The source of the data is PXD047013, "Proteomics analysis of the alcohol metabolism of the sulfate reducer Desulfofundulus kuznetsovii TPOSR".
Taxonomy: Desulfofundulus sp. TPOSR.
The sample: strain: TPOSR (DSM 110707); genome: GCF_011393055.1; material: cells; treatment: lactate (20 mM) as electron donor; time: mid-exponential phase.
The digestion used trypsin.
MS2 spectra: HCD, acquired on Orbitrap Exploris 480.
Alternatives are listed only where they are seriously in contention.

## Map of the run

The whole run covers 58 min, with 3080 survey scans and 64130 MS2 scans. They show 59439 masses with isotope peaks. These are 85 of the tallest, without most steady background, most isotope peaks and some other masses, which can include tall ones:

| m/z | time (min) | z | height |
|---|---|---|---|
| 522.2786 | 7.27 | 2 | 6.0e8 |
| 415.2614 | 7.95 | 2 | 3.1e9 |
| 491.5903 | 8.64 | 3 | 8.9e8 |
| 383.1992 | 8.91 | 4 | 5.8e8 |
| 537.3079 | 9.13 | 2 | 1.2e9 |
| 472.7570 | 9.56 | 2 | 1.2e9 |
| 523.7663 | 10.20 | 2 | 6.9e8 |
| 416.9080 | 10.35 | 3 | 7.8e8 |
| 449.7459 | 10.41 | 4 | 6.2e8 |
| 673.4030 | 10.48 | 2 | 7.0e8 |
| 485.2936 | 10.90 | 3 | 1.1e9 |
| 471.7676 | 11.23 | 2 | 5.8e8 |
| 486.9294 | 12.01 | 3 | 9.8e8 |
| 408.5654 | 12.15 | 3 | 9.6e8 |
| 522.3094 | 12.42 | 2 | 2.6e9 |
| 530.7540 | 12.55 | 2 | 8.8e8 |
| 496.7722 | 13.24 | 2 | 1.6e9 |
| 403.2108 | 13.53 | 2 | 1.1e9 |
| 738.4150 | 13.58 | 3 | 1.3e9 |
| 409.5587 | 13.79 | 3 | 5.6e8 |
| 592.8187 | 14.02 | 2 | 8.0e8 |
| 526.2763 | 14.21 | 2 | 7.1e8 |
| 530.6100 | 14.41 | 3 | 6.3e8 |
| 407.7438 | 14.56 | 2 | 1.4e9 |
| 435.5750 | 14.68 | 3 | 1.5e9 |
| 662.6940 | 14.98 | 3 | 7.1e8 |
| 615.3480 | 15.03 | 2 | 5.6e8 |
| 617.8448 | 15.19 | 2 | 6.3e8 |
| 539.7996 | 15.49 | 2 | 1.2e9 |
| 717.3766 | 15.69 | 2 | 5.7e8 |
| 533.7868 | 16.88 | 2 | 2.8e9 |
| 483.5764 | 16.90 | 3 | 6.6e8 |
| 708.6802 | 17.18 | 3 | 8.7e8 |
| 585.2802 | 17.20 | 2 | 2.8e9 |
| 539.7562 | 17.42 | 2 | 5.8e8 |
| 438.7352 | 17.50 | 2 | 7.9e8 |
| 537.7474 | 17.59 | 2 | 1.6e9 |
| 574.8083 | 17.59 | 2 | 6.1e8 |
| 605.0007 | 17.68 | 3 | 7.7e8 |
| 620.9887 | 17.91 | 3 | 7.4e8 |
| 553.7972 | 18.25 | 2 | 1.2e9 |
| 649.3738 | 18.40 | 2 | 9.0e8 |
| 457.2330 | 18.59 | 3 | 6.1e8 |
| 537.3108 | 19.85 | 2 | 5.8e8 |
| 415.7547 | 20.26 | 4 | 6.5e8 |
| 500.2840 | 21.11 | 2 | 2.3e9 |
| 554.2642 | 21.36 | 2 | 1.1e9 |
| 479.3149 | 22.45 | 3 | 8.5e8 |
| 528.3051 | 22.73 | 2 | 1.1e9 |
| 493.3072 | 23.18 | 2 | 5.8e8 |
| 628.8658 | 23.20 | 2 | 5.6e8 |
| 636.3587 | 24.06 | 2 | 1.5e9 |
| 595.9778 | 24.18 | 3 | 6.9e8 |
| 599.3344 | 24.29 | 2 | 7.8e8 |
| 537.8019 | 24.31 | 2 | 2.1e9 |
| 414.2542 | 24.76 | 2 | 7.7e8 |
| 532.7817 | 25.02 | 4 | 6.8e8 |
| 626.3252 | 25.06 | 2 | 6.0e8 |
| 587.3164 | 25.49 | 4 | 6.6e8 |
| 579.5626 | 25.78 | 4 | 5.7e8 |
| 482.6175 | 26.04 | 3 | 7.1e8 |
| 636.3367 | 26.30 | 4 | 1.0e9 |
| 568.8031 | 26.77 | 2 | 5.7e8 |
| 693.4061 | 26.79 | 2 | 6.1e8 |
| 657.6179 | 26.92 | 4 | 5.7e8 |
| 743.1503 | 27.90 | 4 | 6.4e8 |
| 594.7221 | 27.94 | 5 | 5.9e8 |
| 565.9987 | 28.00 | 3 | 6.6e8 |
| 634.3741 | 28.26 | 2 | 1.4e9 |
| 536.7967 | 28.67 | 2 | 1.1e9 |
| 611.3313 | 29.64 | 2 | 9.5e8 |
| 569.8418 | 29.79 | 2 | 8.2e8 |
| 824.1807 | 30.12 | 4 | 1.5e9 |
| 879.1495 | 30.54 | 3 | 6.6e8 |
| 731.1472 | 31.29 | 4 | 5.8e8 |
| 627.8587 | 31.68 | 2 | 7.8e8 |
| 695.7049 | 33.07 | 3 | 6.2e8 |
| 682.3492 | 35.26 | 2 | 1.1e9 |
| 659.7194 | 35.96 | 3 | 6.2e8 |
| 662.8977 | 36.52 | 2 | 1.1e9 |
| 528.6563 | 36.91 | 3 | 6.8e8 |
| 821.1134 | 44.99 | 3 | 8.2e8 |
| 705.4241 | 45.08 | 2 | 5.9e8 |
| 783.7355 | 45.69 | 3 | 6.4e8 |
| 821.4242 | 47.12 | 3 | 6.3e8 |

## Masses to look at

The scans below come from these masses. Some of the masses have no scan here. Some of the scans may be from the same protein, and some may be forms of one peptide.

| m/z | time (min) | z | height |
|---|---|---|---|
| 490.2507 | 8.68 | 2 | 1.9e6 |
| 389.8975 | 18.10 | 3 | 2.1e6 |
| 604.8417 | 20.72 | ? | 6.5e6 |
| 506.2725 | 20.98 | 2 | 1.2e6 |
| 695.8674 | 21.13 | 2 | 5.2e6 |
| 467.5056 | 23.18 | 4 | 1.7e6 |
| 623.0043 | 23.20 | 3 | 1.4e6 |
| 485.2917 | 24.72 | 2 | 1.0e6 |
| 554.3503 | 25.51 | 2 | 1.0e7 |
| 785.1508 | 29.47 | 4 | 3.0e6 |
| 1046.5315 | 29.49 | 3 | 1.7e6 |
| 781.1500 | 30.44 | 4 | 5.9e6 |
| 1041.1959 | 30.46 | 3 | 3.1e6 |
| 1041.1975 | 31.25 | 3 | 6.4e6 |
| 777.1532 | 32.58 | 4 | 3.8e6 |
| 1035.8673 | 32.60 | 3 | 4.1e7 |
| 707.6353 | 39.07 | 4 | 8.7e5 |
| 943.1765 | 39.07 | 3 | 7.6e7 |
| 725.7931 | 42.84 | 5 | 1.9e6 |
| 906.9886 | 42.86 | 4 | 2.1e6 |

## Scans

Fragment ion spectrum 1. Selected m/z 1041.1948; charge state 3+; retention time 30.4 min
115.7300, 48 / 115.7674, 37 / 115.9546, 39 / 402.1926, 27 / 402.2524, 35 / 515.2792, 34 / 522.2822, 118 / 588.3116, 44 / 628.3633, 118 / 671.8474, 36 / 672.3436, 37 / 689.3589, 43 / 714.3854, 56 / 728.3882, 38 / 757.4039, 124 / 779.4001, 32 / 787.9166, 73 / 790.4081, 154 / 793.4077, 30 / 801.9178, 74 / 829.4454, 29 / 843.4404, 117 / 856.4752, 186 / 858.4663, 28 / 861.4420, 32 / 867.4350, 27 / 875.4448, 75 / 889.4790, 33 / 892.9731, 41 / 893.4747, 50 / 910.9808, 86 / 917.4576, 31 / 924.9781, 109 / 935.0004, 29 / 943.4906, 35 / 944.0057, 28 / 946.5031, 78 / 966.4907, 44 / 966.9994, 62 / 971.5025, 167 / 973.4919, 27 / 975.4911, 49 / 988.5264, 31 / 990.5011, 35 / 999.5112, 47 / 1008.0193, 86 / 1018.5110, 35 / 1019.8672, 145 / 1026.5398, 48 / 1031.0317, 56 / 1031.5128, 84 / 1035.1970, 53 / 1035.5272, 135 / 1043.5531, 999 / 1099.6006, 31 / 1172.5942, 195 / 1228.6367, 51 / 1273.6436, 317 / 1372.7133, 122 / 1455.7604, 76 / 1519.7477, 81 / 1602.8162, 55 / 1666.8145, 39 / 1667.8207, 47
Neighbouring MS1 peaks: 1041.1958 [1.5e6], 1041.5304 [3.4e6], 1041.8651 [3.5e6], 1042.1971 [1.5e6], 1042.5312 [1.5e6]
Explained peaks: 402.2524: y3; 522.2822: y10++; 588.3116: y5; 671.8474: b11++; 672.3436: y6-NH3; 689.3589: y6; 728.3882: b12++; 790.4081: y7; 793.4077: b13-NH3++; 801.9178: b13++; 875.4448: b14++; 889.4790: y8; 924.9781: b15++; 943.4906: b8; 946.5031: y9; 966.4907: b16-H2O++; 966.9994: b16-NH3++; 975.4911: b16++; 1019.8672: prec-CH4SO+++; 1026.5398: y10-NH3; 1031.5128: b17-NH3++; 1035.1970: prec-H2O+++; 1035.5272: prec-NH3+++; 1043.5531: y10; 1099.6006: b9; 1172.5942: y11; 1228.6367: b10; 1273.6436: y12; 1372.7133: y13; 1455.7604: b12; 1519.7477: y14; 1602.8162: b13; 1666.8145: y15; 1667.8207: y15 isotope
Sequences that fit:
1. MNKILEVDRENLFM(+15.99)VTEPGVTTGEVQR [almost certain, 99%]
Source protein: FAD-binding protein (GFC01_11545, A0A6N7IS55, Desulfofundulus thermobenzoicus)

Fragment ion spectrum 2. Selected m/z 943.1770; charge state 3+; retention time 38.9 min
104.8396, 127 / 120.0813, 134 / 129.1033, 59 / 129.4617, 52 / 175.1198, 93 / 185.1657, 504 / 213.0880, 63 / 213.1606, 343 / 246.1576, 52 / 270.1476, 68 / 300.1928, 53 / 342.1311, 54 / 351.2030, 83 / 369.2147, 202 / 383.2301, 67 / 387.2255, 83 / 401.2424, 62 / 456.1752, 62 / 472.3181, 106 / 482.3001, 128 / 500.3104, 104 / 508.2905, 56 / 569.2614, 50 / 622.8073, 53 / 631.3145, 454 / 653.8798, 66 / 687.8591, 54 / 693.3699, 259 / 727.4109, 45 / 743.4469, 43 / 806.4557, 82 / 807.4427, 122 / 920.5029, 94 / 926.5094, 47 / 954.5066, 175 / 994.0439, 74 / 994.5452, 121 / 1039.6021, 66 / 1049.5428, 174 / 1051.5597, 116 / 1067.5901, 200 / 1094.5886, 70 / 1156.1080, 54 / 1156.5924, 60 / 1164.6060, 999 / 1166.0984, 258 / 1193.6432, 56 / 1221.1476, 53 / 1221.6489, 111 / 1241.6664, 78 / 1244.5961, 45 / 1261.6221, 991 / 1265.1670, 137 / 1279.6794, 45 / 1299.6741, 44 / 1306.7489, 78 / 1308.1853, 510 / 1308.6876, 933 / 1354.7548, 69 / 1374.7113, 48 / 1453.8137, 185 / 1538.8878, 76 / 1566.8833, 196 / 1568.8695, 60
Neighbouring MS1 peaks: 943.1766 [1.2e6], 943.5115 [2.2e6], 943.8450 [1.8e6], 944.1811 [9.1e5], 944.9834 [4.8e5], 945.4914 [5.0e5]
Explained peaks: 120.0813: immonium F; 175.1198: y1; 185.1657: a2; 213.0880: PD internal; 213.1606: b2; 246.1576: y2; 300.1928: b3; 342.1311: PED internal; 369.2147: b4-H2O; 387.2255: b4; 456.1752: PDEN internal; 472.3181: a5; 482.3001: b5-H2O; 500.3104: b5; 508.2905: y4; 569.2614: PDENL internal; 622.8073: y11-NH3++; 631.3145: y11++; 653.8798: b12++; 687.8591: y12++; 693.3699: y6; 727.4109: b13++; 806.4557: y7; 920.5029: y8; 954.5066: b17++; 994.0439: y17++; 994.5452: y17++ isotope; 1049.5428: y9; 1051.5597: y18++; 1094.5886: b10; 1164.6060: y20++; 1221.1476: y21++; 1221.6489: y21++ isotope; 1244.5961: y11-NH3; 1261.6221: y11; 1299.6741: y23-NH3++; 1306.7489: b12; 1308.1853: y23++; 1308.6876: y23++ isotope; 1374.7113: y12; 1453.8137: b13; 1566.8833: b14
Sequences that fit:
1. IVSSLPEDRPVLFIPDENLGQYVAR [almost certain, 99%]
Source protein: Quinolinate synthase (nadA, A0A1M6DZT5, Desulfofundulus thermosubterraneus)

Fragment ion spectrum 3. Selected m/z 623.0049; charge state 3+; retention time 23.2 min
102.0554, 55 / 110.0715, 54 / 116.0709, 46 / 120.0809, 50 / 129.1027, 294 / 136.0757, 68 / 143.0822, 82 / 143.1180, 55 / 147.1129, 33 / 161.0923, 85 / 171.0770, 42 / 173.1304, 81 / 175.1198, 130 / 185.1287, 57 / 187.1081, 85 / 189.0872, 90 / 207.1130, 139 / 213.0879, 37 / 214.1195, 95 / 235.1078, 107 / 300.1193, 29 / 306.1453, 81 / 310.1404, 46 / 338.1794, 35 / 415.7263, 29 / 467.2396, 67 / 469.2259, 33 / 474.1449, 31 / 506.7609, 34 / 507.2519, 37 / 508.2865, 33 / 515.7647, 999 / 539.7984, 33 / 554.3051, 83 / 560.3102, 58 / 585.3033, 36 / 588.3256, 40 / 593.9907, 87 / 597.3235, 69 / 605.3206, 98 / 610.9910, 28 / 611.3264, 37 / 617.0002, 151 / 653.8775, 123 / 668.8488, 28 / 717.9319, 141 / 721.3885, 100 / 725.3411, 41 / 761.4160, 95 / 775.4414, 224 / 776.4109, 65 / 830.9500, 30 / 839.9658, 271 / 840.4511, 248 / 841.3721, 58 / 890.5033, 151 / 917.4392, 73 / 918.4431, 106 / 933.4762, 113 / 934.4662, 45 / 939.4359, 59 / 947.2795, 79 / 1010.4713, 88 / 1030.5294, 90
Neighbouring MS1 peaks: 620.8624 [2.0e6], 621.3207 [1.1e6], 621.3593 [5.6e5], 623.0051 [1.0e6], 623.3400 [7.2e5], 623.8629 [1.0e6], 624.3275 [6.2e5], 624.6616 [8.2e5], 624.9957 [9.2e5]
Explained peaks: 102.0554: immonium E; 136.0757: immonium Y; 161.0923: a2; 171.0770: b2-H2O; 175.1198: y1; 189.0872: b2; 300.1193: b3-H2O; 415.7263: b7++; 560.3102: y13+++; 588.3256: y9-H2O++; 593.9907: y14+++; 597.3235: b10++; 617.0002: prec-H2O+++; 653.8775: y10++; 717.9319: y11++; 761.4160: y6; 775.4414: y12++; 830.9500: y13-H2O++; 839.9658: y13++
Sequences that fit:
1. STEDKIRYLSEEIKR [almost certain, 99%]
Source protein: Quinolinate synthase (nadA, A0A1M6DZT5, Desulfofundulus thermosubterraneus)

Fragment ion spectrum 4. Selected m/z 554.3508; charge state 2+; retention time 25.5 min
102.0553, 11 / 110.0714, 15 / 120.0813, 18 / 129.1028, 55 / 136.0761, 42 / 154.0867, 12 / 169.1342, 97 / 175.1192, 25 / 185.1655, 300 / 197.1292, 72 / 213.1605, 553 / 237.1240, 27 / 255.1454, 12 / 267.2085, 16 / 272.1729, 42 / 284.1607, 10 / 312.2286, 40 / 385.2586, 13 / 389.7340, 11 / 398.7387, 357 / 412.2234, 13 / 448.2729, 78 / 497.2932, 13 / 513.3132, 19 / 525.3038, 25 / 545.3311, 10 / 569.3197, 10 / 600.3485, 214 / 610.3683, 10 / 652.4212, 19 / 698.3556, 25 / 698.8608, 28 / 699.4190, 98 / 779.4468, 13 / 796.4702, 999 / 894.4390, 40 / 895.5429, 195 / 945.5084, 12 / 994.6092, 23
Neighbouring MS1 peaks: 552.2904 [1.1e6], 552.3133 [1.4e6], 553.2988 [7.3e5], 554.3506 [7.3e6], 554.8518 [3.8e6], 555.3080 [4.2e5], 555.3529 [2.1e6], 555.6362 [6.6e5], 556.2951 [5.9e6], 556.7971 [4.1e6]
Explained peaks: 169.1342: VP-CO internal; 175.1192: y1; 185.1655: a2; 197.1292: VP internal; 213.1605: b2; 255.1454: y2-NH3; 272.1729: y2; 284.1607: PVS internal; 312.2286: b3; 385.2586: y3; 389.7340: y7-H2O++; 398.7387: y7++; 412.2234: PVSQ internal; 448.2729: y8++; 513.3132: y4; 525.3038: PVSQI internal; 600.3485: y5; 699.4190: y6; 779.4468: y7-NH3; 796.4702: y7; 895.5429: y8; 994.6092: y9
Sequences that fit:
1. IVVPVSQIPR [almost certain, 99%]
Source protein: FAD-binding protein (GFC01_11545, A0A6N7IS55, Desulfofundulus thermobenzoicus)

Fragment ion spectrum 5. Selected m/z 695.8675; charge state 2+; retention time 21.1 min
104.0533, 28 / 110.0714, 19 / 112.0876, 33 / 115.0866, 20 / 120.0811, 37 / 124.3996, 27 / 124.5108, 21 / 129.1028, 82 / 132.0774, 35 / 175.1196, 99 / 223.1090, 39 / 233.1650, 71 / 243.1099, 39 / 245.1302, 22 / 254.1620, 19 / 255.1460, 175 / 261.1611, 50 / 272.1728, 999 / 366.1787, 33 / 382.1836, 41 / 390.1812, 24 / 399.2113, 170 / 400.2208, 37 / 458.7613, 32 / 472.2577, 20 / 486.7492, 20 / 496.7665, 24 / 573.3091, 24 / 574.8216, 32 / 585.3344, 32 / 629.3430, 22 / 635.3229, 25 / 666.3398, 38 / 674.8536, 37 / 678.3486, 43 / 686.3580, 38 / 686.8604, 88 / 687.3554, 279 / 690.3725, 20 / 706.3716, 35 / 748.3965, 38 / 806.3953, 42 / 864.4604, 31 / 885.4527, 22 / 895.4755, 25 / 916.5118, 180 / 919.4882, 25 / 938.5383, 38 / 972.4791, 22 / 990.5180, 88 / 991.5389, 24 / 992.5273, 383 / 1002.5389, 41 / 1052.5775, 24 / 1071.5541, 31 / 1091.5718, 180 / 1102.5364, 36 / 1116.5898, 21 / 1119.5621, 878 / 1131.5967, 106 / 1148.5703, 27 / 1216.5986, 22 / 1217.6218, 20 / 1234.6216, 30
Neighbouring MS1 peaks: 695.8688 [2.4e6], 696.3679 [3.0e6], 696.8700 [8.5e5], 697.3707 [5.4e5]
Explained peaks: 112.0876: immonium R-NH3; 120.0811: immonium F; 175.1196: y1; 243.1099: b2; 245.1302: PF internal; 254.1620: y2-H2O; 255.1460: y2-NH3; 272.1728: y2; 382.1836: b3-NH3; 399.2113: b3; 472.2577: y4; 486.7492: b8-H2O++; 496.7665: y8++; 574.8216: y9++; 585.3344: y5; 686.8604: prec-H2O++; 687.3554: prec-NH3++; 748.3965: y6; 806.3953: b6; 895.4755: y7; 919.4882: b7; 990.5180: b8; 992.5273: y8; 1091.5718: a9; 1102.5364: b9-NH3; 1119.5621: b9; 1131.5967: y9-NH3; 1216.5986: b10
Sequences that fit:
1. NQRPFYLAEPR [almost certain, 99%]
Source protein: Flagellar biosynthesis protein FlhG (SAMN02745219_01567, A0A1M6FVK3, Desulfofundulus thermosubterraneus)

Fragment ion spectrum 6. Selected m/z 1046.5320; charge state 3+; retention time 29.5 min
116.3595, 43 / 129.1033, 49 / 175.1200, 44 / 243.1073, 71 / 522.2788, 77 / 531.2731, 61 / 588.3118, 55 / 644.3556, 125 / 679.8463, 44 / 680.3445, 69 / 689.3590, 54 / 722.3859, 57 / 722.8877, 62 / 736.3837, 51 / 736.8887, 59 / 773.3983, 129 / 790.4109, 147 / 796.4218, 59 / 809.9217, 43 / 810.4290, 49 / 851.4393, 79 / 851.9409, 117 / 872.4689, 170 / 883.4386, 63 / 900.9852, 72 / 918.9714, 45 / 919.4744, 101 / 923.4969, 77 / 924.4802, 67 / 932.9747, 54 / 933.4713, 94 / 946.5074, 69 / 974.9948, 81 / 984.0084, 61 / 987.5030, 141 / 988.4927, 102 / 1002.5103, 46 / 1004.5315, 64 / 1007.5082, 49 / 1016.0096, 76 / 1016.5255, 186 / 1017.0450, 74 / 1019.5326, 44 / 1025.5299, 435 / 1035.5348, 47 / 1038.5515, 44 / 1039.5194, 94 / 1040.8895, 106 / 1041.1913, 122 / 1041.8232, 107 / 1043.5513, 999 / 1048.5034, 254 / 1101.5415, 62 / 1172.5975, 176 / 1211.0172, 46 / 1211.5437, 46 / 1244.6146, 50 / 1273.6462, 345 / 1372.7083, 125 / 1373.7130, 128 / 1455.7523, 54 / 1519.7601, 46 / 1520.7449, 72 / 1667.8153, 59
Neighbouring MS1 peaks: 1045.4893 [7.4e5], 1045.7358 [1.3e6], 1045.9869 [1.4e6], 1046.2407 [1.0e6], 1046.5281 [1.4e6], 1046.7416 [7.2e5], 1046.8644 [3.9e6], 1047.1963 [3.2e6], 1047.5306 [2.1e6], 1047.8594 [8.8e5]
Relative to scan 1, the neutral mass is about 16.01 Da heavier. Recurring here: scan 1's y7, y9, y10, y10++, y11, y12, y13 and y14. Moved by the same mass, divided by the ion's charge: that scan's b11++ to 679.8463, b12++ to 736.3837, b13++ to 809.9217, b14++ to 883.4386, b15++ to 932.9747.
Explained peaks: 175.1200: y1; 522.2788: y10++; 588.3118: y5; 679.8463: b11++; 680.3445: b11++ isotope; 689.3590: y6; 736.3837: b12++; 736.8887: b12++ isotope; 790.4109: y7; 809.9217: b13++; 810.4290: b13++ isotope; 883.4386: b14++; 932.9747: b15++; 933.4713: b15++ isotope; 946.5074: y9; 974.9948: b16-NH3++; 1025.5299: y10-H2O; 1039.5194: b17-NH3++; 1043.5513: y10; 1172.5975: y11; 1273.6462: y12; 1372.7083: y13; 1373.7130: y13 isotope; 1455.7523: y14-CH4SO; 1519.7601: y14
Sequences that fit:
1. M(+15.99)NKILEVDRENLFM(+15.99)VTEPGVTTGEVQR [almost certain, 99%]
Source protein: FAD-binding protein (GFC01_11545, A0A6N7IS55, Desulfofundulus thermobenzoicus)

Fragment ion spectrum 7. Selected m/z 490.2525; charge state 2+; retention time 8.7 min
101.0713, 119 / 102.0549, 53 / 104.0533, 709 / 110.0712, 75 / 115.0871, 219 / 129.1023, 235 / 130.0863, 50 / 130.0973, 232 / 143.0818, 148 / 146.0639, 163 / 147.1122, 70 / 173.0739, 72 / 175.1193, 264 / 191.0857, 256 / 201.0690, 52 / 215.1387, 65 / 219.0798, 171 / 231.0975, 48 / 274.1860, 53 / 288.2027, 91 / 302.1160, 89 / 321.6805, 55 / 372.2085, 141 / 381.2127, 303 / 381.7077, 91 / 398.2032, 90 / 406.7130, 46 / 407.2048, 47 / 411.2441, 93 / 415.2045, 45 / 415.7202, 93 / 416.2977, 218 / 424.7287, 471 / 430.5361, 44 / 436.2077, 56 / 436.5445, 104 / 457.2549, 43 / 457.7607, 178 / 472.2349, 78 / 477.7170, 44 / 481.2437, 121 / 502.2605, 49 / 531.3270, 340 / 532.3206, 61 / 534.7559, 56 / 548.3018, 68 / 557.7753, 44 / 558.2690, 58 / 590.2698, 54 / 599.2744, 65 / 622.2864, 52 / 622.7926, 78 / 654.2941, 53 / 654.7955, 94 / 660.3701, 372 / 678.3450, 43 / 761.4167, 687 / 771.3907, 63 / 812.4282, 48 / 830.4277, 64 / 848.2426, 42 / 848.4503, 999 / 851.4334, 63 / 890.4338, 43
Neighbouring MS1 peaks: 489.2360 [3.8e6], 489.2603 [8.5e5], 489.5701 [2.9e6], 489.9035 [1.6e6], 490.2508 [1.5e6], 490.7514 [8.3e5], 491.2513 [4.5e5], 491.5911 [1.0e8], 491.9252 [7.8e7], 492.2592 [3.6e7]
Explained peaks: 102.0549: immonium E; 104.0533: immonium M; 175.1193: y1; 191.0857: a2; 201.0690: b2-H2O; 219.0798: b2; 231.0975: TE internal; 288.2027: y2; 302.1160: b3-H2O; 321.6805: y5-H2O++; 372.2085: y6-H2O++; 381.2127: y6++; 415.7202: y7-H2O++; 416.2977: y3; 424.7287: y7++; 481.2437: prec-H2O++; 531.3270: y4; 660.3701: y5; 761.4167: y6; 848.4503: y7
Sequences that fit:
1. MSTEDKIR [highly likely, 90%]
Source protein: Quinolinate synthase (nadA, A0A1M6DZT5, Desulfofundulus thermosubterraneus)

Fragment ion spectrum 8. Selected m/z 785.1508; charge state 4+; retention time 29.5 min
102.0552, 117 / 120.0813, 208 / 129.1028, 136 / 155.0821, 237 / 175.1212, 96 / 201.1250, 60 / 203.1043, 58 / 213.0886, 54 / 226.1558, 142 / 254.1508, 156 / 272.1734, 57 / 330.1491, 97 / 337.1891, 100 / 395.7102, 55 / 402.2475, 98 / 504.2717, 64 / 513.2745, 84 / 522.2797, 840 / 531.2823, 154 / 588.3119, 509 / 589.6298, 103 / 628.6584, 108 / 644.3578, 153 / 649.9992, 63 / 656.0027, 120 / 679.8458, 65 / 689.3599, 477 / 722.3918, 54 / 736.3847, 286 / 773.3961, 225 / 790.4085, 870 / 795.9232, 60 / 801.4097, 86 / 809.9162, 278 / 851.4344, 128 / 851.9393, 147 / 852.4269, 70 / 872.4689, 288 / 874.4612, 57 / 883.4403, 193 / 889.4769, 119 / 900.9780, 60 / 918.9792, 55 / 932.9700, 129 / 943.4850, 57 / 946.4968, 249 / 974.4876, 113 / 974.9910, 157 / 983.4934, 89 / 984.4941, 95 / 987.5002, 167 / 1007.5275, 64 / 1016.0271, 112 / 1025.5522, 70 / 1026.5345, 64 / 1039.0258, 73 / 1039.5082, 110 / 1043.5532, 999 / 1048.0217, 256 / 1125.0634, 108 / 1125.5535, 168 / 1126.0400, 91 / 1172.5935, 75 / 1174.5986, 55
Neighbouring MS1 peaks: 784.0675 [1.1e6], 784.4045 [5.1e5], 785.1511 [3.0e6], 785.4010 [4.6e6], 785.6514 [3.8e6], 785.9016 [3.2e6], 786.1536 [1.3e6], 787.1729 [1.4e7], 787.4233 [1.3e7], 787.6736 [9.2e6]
The same neutral mass as scan 6, in a different charge state and at about the same time. The peaks in common include scan 6's y1, y5, y6, y7, y9, y10, y10++ and y11.
Explained peaks: 102.0552: immonium E; 120.0813: immonium F; 155.0821: PG internal; 175.1212: y1; 201.1250: VT internal; 203.1043: TT internal; 254.1508: PGV internal; 395.7102: y7++; 402.2475: y3; 513.2745: y4-H2O; 522.2797: y10++; 531.2823: y4; 588.3119: y5; 656.0027: b16+++; 679.8458: b11++; 689.3599: y6; 736.3847: b12++; 790.4085: y7; 801.4097: b13-NH3++; 809.9162: b13++; 883.4403: b14++; 889.4769: y8; 932.9700: b15++; 946.4968: y9; 974.4876: b16-H2O++; 974.9910: b16-NH3++; 983.4934: b16++; 1025.5522: y10-H2O; 1026.5345: y10-NH3; 1039.0258: b17-H2O++; 1039.5082: b17-NH3++; 1043.5532: y10; 1048.0217: b17++; 1125.0634: b19++; 1172.5935: y11; 1174.5986: b20++
Sequences that fit:
1. M(+15.99)NKILEVDRENLFM(+15.99)VTEPGVTTGEVQR [almost certain, 99%]
Source protein: FAD-binding protein (GFC01_11545, A0A6N7IS55, Desulfofundulus thermobenzoicus)

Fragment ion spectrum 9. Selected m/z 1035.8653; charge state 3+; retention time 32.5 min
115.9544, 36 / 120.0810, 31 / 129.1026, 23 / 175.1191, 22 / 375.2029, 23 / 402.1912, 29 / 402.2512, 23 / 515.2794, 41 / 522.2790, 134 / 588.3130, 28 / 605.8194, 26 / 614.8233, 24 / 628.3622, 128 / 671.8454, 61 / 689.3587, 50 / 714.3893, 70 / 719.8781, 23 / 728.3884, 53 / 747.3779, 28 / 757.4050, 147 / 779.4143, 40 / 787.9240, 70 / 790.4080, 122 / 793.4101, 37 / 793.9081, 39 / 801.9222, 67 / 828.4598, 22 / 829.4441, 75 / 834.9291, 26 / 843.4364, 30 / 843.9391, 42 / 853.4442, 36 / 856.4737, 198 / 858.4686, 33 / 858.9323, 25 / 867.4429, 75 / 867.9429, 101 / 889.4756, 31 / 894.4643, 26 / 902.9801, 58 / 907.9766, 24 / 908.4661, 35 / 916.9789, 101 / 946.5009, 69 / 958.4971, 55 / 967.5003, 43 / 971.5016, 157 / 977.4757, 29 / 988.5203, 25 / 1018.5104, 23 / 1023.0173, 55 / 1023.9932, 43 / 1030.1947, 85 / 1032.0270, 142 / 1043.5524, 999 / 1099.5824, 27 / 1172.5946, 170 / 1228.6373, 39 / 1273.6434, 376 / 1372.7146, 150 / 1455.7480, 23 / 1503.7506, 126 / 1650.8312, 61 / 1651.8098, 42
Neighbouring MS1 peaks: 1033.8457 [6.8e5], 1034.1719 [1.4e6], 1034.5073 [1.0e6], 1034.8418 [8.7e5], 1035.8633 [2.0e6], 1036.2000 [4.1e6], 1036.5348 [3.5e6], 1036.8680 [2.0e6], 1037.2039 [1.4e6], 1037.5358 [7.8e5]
Compared with scan 1, this peptide measures about 15.99 Da lighter. Shared peaks include scan 1's y7, y8, y9, y10, y10++, y11, y12 and y13. Shifted by that mass, divided by the ion's charge: that scan's b14++ to 867.4429, b15++ to 916.9789, b16++ to 967.5003, y14 to 1503.7506, y15 to 1650.8312.
Explained peaks: 120.0810: immonium F; 175.1191: y1; 375.2029: NLF internal; 402.2512: y3; 522.2790: y10++; 588.3130: y5; 605.8194: b10-H2O++; 614.8233: b10++; 671.8454: b11++; 689.3587: y6; 719.8781: b12-NH3++; 728.3884: b12++; 790.4080: y7; 793.4101: b13-NH3++; 793.9081: b13-NH3++ isotope; 801.9222: b13++; 828.4598: b7; 858.9323: b14-NH3++; 867.4429: b14++; 867.9429: b14++ isotope; 889.4756: y8; 907.9766: b15-H2O++; 908.4661: b15-NH3++; 916.9789: b15++; 946.5009: y9; 958.4971: b16-H2O++; 967.5003: b16++; 1023.0173: b17-H2O++; 1030.1947: prec-NH3+++; 1032.0270: b17++; 1043.5524: y10; 1172.5946: y11; 1228.6373: b10; 1273.6434: y12; 1372.7146: y13; 1503.7506: y14; 1650.8312: y15
Sequences that fit:
1. MNKILEVDRENLFMVTEPGVTTGEVQR [almost certain, 99%]
Source protein: FAD-binding protein (GFC01_11545, A0A6N7IS55, Desulfofundulus thermobenzoicus)

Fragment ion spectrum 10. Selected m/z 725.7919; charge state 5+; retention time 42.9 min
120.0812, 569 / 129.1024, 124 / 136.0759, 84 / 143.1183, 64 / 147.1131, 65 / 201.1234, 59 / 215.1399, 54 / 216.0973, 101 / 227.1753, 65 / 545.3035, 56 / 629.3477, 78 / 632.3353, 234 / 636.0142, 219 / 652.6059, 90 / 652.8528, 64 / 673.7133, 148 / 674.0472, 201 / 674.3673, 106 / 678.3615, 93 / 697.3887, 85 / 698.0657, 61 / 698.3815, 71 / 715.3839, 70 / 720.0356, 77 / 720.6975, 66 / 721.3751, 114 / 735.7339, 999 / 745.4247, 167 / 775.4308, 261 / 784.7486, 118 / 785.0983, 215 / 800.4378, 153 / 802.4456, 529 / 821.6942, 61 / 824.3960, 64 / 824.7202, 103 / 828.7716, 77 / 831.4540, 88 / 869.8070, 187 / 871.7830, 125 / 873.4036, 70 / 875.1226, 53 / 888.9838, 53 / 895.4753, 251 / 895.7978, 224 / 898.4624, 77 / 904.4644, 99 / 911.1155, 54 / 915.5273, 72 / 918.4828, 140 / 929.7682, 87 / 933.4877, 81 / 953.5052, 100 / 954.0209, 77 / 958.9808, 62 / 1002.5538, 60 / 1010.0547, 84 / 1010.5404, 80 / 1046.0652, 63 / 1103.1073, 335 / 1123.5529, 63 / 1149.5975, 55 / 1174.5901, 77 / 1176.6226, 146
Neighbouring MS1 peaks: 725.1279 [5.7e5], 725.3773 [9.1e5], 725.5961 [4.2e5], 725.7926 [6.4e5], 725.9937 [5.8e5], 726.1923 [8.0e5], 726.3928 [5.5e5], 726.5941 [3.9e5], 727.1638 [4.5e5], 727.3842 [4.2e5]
Explained peaks: 120.0812: immonium F; 129.1024: y1-H2O; 136.0759: immonium Y; 147.1131: y1; 201.1234: y2-NH3; 216.0973: SQ internal; 227.1753: IL internal; 545.3035: y5; 632.3353: y6; 636.0142: b16+++; 673.7133: b17+++; 674.0472: b17+++ isotope; 697.3887: b18+++; 735.7339: b19+++; 745.4247: y7; 775.4308: b13++; 784.7486: b20+++; 802.4456: y8; 875.1226: b23+++; 888.9838: b15++; 915.5273: y9; 953.5052: b16++; 1002.5538: y10; 1010.0547: b17++; 1103.1073: b19++; 1174.5901: y12; 1176.6226: b20++
Sequences that fit:
1. RAVILSHVYQRPEVQEIADFVGDSLGLSQQAAK [highly likely, 90%]
Source protein: Quinolinate synthase (nadA, A0A1M6DZT5, Desulfofundulus thermosubterraneus)

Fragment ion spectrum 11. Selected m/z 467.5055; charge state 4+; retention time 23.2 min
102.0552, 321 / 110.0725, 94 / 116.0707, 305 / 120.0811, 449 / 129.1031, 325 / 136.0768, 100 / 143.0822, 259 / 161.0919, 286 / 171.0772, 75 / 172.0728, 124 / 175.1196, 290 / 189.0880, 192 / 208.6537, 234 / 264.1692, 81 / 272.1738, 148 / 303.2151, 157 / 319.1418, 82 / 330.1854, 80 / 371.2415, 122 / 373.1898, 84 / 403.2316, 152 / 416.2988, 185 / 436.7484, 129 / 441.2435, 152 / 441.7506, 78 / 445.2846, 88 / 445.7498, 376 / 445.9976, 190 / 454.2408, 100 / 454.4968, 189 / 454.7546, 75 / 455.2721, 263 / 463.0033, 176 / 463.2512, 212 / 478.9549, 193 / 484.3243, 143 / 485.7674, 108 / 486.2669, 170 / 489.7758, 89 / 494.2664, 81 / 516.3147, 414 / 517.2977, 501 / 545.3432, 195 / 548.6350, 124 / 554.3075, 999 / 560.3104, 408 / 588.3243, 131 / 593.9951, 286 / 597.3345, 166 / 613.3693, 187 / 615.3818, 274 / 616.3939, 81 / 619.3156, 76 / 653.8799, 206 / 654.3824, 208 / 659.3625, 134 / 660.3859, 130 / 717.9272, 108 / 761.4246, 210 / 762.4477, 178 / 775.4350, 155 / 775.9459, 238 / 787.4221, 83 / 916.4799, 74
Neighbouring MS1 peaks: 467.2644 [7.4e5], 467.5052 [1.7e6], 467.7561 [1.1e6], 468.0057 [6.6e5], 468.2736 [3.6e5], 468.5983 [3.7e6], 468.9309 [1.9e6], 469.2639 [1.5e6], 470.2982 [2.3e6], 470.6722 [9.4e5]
The same neutral mass as scan 3, at another charge and at about the same time. Shared peaks include that scan's b2, y1, y6, y10++, y11++, y12++, y13+++ and y14+++.
Explained peaks: 102.0552: immonium E; 136.0768: immonium Y; 161.0919: a2; 171.0772: b2-H2O; 175.1196: y1; 189.0880: b2; 208.6537: y3++; 264.1692: y4-H2O++; 303.2151: y2; 416.2988: y3; 445.7498: y14++++; 445.9976: y14++++ isotope; 463.0033: prec-H2O++++; 463.2512: prec-NH3++++; 478.9549: y11+++; 517.2977: y12+++; 545.3432: y4; 560.3104: y13+++; 593.9951: y14+++; 597.3345: y9++; 653.8799: y10++; 654.3824: y10++ isotope; 717.9272: y11++; 761.4246: y6; 775.4350: y12++
Sequences that fit:
1. STEDKIRYLSEEIKR [almost certain, 99%]
Source protein: Quinolinate synthase (nadA, A0A1M6DZT5, Desulfofundulus thermosubterraneus)
Probably co-isolated: GNFVLVER, 2+, precursor 467.26. Ions: 172.0728: b2; 319.1418: b3; 403.2316: y3; 516.3147: y4; 615.3818: y5

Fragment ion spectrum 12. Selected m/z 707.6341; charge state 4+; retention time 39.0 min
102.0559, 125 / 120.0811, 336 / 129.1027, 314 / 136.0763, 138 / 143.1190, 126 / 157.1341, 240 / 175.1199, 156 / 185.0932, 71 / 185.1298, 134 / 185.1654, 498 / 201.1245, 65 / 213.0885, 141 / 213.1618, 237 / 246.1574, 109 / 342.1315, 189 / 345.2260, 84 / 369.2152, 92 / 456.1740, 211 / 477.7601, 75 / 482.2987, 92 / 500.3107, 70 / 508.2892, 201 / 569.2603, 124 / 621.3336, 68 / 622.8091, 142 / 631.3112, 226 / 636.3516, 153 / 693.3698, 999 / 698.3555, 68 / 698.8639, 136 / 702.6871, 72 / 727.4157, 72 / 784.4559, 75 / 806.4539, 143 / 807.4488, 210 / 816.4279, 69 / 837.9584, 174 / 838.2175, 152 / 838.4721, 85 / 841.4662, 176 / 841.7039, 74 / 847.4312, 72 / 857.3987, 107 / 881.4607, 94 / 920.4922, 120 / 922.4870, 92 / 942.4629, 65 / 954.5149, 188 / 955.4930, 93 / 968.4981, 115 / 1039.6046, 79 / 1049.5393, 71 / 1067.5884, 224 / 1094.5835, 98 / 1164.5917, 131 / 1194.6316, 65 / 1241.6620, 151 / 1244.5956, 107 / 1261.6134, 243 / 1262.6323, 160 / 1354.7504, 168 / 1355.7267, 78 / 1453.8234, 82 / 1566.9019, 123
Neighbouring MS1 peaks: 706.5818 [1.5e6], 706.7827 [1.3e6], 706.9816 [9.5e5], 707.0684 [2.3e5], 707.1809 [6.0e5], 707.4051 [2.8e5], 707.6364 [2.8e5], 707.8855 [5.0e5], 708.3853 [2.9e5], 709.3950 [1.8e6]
Same neutral mass as scan 2, in a different charge state and at about the same time. Shared peaks include scan 2's y4, y6, y7, y8, y9, y11, y11++ and y20++.
Explained peaks: 102.0559: immonium E; 120.0811: immonium F; 136.0763: immonium Y; 175.1199: y1; 185.0932: PD-CO internal; 185.1654: a2; 201.1245: SL internal; 213.0885: PD internal; 213.1618: b2; 246.1574: y2; 342.1315: PED internal; 345.2260: y3; 369.2152: b4-H2O; 456.1740: PDEN internal; 482.2987: b5-H2O; 500.3107: b5; 508.2892: y4; 569.2603: PDENL internal; 622.8091: y11-NH3++; 631.3112: y11++; 636.3516: y5; 693.3698: y6; 727.4157: b13++; 806.4539: y7; 881.4607: b16-NH3++; 920.4922: y8; 954.5149: b17++; 1049.5393: y9; 1094.5835: b10; 1164.5917: y20++; 1244.5956: y11-NH3; 1261.6134: y11; 1453.8234: b13; 1566.9019: b14
Sequences that fit:
1. IVSSLPEDRPVLFIPDENLGQYVAR [almost certain, 99%]
Source protein: Quinolinate synthase (nadA, A0A1M6DZT5, Desulfofundulus thermosubterraneus)

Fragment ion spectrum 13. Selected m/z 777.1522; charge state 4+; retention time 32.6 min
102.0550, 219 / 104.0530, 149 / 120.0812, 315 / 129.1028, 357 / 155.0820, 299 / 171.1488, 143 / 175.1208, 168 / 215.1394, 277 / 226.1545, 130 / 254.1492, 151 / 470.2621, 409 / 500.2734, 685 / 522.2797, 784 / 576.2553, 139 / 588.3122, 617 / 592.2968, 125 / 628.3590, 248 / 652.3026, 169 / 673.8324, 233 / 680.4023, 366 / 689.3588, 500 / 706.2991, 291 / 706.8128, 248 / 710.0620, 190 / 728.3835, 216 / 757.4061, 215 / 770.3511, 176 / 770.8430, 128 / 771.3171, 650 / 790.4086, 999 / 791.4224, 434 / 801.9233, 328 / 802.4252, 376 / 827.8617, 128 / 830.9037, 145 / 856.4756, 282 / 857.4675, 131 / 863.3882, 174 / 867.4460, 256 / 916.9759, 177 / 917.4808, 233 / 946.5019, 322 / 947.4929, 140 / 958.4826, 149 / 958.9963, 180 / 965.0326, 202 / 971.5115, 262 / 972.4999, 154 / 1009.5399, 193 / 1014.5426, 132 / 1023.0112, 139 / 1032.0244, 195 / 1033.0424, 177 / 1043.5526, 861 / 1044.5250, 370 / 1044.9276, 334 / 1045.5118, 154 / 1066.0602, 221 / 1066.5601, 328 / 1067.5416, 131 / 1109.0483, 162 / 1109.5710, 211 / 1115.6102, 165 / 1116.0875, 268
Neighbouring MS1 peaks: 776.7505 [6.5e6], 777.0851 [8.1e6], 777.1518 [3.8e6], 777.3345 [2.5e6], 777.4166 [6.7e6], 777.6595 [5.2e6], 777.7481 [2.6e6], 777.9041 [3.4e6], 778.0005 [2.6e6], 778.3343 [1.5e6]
The same neutral mass as scan 9, at another charge and at about the same time. The peaks in common include scan 9's b17++, y1, y5, y6, y7, y9, y10 and y10++.
Explained peaks: 102.0550: immonium E; 104.0530: immonium M; 120.0812: immonium F; 175.1208: y1; 254.1492: PGV internal; 522.2797: y10++; 588.3122: y5; 689.3588: y6; 728.3835: b12++; 790.4086: y7; 801.9233: b13++; 802.4252: b13++ isotope; 867.4460: b14++; 916.9759: b15++; 917.4808: b15++ isotope; 946.5019: y9; 958.9963: b16-NH3++; 1023.0112: b17-H2O++; 1032.0244: b17++; 1043.5526: y10
Sequences that fit:
1. MNKILEVDRENLFMVTEPGVTTGEVQR [highly likely, 90%]
Source protein: FAD-binding protein (GFC01_11545, A0A6N7IS55, Desulfofundulus thermobenzoicus)

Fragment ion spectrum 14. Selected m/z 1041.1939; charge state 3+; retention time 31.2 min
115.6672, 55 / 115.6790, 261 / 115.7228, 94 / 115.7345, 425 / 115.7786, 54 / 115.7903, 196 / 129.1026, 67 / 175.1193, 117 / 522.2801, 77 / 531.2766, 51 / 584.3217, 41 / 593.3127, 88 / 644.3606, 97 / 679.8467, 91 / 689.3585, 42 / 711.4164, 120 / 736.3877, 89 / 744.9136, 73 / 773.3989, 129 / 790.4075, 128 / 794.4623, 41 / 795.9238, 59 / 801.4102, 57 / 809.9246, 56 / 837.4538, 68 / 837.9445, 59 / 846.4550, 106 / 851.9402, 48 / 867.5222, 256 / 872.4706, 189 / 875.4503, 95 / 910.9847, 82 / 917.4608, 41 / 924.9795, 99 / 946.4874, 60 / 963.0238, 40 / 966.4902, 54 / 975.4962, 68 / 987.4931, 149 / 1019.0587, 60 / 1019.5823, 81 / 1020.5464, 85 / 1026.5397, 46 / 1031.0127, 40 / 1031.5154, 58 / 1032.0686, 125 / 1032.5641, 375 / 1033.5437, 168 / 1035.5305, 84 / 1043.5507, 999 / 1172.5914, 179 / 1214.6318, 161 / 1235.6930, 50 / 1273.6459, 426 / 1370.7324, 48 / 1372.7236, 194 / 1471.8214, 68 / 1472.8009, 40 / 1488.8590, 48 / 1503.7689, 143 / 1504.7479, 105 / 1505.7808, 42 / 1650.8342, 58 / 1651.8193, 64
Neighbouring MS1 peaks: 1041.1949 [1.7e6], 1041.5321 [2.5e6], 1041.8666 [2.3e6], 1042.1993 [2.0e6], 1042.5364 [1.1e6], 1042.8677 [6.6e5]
Same precursor as scan 1. A modification may sit on another residue here, which would move the fragments between the two sites. Recurring here: scan 1's y6, y7, y9, y10, y10++, y11, y12 and y13.
Explained peaks: 175.1193: y1; 522.2801: y10++; 679.8467: b11++; 689.3585: y6; 736.3877: b12++; 790.4075: y7; 801.4102: b13-NH3++; 809.9246: b13++; 875.4503: b14++; 924.9795: b15++; 946.4874: y9; 966.4902: b16-H2O++; 975.4962: b16++; 1026.5397: y10-NH3; 1031.0127: b17-H2O++; 1031.5154: b17-NH3++; 1035.5305: prec-NH3+++; 1043.5507: y10; 1172.5914: y11; 1273.6459: y12; 1372.7236: y13; 1503.7689: y14; 1650.8342: y15
Sequences that fit:
1. M(+15.99)NKILEVDRENLFMVTEPGVTTGEVQR [highly likely, 90%]
Source protein: FAD-binding protein (GFC01_11545, A0A6N7IS55, Desulfofundulus thermobenzoicus)

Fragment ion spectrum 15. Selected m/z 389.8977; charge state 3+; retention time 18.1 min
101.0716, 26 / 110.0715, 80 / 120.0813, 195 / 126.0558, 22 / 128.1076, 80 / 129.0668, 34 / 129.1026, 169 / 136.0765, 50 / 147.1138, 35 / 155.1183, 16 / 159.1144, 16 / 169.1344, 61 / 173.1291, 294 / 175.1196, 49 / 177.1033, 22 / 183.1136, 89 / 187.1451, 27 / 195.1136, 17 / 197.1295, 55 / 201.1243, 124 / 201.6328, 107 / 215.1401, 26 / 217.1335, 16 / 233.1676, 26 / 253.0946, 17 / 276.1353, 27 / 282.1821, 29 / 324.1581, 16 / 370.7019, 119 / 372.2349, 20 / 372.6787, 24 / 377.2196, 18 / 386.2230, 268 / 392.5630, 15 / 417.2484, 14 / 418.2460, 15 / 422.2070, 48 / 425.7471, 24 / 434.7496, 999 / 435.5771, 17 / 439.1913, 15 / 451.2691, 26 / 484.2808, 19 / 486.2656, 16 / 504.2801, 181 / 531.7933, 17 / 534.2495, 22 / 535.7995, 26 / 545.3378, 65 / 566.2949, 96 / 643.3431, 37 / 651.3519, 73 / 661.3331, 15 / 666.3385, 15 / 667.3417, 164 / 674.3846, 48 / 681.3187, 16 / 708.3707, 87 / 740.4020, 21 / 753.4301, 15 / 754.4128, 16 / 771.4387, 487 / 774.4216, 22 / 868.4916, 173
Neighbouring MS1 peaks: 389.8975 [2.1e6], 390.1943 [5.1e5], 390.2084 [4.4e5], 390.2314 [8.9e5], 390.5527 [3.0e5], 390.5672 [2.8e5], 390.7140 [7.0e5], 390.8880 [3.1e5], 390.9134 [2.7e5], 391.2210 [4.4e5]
Explained peaks: 129.1026: y1-H2O; 147.1138: y1; 169.1344: VP-CO internal; 173.1291: a2; 183.1136: b2-H2O; 195.1136: PP internal; 197.1295: VP internal; 201.1243: b2; 282.1821: b3-H2O; 324.1581: PPE internal; 377.2196: y6-H2O++; 386.2230: y6++; 425.7471: y7-H2O++; 434.7496: y7++; 484.2808: y8++; 545.3378: y4; 674.3846: y5; 753.4301: y6-H2O; 754.4128: y6-NH3; 771.4387: y6; 868.4916: y7
Sequences that fit:
1. VTVPPEIREK [almost certain, 99%]
Source protein: Quinolinate synthase (nadA, A0A1M6DZT5, Desulfofundulus thermosubterraneus)

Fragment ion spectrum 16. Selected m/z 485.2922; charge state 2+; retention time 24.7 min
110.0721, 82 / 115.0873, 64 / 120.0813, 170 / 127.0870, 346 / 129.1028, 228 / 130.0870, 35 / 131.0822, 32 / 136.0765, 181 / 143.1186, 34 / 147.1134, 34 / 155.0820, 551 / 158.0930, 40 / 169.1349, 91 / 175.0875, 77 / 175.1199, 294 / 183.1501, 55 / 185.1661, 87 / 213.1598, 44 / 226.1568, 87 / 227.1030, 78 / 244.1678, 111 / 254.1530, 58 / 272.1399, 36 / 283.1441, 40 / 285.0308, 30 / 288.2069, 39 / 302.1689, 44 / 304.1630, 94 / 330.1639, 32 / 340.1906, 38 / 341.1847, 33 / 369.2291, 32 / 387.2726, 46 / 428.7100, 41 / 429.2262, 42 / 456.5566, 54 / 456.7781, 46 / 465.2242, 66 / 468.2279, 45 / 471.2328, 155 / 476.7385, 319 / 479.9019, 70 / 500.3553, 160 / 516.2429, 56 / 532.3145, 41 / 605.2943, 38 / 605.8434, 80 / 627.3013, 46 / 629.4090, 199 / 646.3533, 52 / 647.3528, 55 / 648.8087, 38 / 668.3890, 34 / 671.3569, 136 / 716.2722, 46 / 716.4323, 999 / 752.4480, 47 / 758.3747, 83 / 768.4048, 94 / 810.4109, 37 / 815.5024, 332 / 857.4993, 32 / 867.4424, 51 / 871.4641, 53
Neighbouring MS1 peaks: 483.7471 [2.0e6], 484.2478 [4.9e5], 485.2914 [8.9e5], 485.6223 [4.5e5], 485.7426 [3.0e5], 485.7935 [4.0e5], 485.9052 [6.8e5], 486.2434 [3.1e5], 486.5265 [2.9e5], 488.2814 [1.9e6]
Explained peaks: 127.0870: a2; 155.0820: b2; 158.0930: y1-NH3; 175.1199: y1; 185.1661: VI-CO internal; 213.1598: VI internal; 226.1568: a3; 254.1530: b3; 288.2069: y2; 387.2726: y3; 456.7781: y8++; 716.4323: y6; 815.5024: y7
Sequences that fit:
1. GPVTEVVIR [almost certain, 99%]
Source protein: Site-specific DNA-methyltransferase (adenine-specific) (GFC01_02170, A0A6N7IM94, Desulfofundulus thermobenzoicus)

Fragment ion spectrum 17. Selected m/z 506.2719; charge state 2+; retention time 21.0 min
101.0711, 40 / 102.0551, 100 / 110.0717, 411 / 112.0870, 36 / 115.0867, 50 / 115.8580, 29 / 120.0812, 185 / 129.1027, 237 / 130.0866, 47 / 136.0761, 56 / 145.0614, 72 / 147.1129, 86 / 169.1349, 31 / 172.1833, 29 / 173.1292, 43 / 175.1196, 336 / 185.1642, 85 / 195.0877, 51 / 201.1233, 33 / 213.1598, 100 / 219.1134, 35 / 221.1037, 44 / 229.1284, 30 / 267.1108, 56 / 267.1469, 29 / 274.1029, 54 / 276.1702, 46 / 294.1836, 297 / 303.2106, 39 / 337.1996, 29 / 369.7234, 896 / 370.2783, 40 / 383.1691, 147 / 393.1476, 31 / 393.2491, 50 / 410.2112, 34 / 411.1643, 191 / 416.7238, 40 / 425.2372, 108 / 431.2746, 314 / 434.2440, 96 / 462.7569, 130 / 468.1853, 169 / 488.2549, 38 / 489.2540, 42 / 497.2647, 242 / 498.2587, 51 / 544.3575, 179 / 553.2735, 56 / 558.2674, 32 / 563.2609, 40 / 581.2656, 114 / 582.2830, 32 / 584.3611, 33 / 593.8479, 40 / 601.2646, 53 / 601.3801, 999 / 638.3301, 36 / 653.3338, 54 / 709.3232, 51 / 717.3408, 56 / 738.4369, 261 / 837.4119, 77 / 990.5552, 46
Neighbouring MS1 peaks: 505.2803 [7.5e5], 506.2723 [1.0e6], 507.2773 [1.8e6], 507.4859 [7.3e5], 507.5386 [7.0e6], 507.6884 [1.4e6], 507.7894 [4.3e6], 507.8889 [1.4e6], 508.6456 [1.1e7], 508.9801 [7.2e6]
Explained peaks: 102.0551: immonium E; 110.0717: immonium H; 112.0870: immonium R-NH3; 145.0614: b2; 175.1196: y1; 195.0877: HG internal; 267.1108: EH internal; 274.1029: b3; 303.2106: y2; 369.7234: y7++; 383.1691: a4; 393.1476: b4-H2O; 410.2112: b9-H2O++; 411.1643: b4; 425.2372: y8-H2O++; 431.2746: y4; 434.2440: y8++; 462.7569: y9++; 468.1853: b5; 497.2647: prec-H2O++; 544.3575: y5; 553.2735: a6; 563.2609: b6-H2O; 581.2656: b6; 584.3611: y6-NH3; 601.3801: y6; 709.3232: b8; 738.4369: y7; 837.4119: b9
Sequences that fit:
1. SGEHGIGAKR [almost certain, 99%]
Source protein: FAD-binding protein (GFC01_11545, A0A6N7IS55, Desulfofundulus thermobenzoicus)

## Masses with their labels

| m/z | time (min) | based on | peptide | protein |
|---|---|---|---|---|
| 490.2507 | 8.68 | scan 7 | MSTEDKIR | nadA |
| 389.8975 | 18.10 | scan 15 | VTVPPEIREK | nadA |
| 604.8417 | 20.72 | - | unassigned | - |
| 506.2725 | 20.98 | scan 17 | SGEHGIGAKR | FAD-binding protein (A0A6N7IS55) |
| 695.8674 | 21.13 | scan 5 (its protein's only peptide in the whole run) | NQRPFYLAEPR | Flagellar biosynthesis protein FlhG (A0A1M6FVK3) (rests on one peptide) |
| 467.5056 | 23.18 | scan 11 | STEDKIRYLSEEIKR | nadA |
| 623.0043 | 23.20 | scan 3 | STEDKIRYLSEEIKR | nadA |
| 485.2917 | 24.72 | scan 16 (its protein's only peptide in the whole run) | GPVTEVVIR | Site-specific DNA-methyltransferase (adenine-specific) (A0A6N7IM94) (rests on one peptide) |
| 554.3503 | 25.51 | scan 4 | IVVPVSQIPR | FAD-binding protein (A0A6N7IS55) |
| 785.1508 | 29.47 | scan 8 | M(+15.99)NKILEVDRENLFM(+15.99)VTEPGVTTGEVQR | FAD-binding protein (A0A6N7IS55) |
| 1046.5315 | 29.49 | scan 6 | M(+15.99)NKILEVDRENLFM(+15.99)VTEPGVTTGEVQR | FAD-binding protein (A0A6N7IS55) |
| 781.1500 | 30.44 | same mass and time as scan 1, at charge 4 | MNKILEVDRENLFM(+15.99)VTEPGVTTGEVQR | FAD-binding protein (A0A6N7IS55) |
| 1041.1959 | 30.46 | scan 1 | MNKILEVDRENLFM(+15.99)VTEPGVTTGEVQR | FAD-binding protein (A0A6N7IS55) |
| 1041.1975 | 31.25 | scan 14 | M(+15.99)NKILEVDRENLFMVTEPGVTTGEVQR | FAD-binding protein (A0A6N7IS55) |
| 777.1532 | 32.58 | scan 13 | MNKILEVDRENLFMVTEPGVTTGEVQR | FAD-binding protein (A0A6N7IS55) |
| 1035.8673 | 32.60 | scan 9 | MNKILEVDRENLFMVTEPGVTTGEVQR | FAD-binding protein (A0A6N7IS55) |
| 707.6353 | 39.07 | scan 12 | IVSSLPEDRPVLFIPDENLGQYVAR | nadA |
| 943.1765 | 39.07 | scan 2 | IVSSLPEDRPVLFIPDENLGQYVAR | nadA |
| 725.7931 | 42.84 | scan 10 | RAVILSHVYQRPEVQEIADFVGDSLGLSQQAAK | nadA |
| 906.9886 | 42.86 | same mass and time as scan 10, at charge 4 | RAVILSHVYQRPEVQEIADFVGDSLGLSQQAAK | nadA |

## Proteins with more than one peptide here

- Scans 1, 4, 6, 8, 9, 13, 14 and 17: 3 peptides of FAD-binding protein (GFC01_11545, A0A6N7IS55, Desulfofundulus thermobenzoicus). These scans cover residues 100-126, 351-360 and 424-433 of its 471 residues.
- Scans 2, 3, 7, 10, 11, 12 and 15: 5 peptides of Quinolinate synthase (nadA, A0A1M6DZT5, Desulfofundulus thermosubterraneus). These scans cover residues 1-16, 22-54, 139-163 and 286-295 of its 307 residues.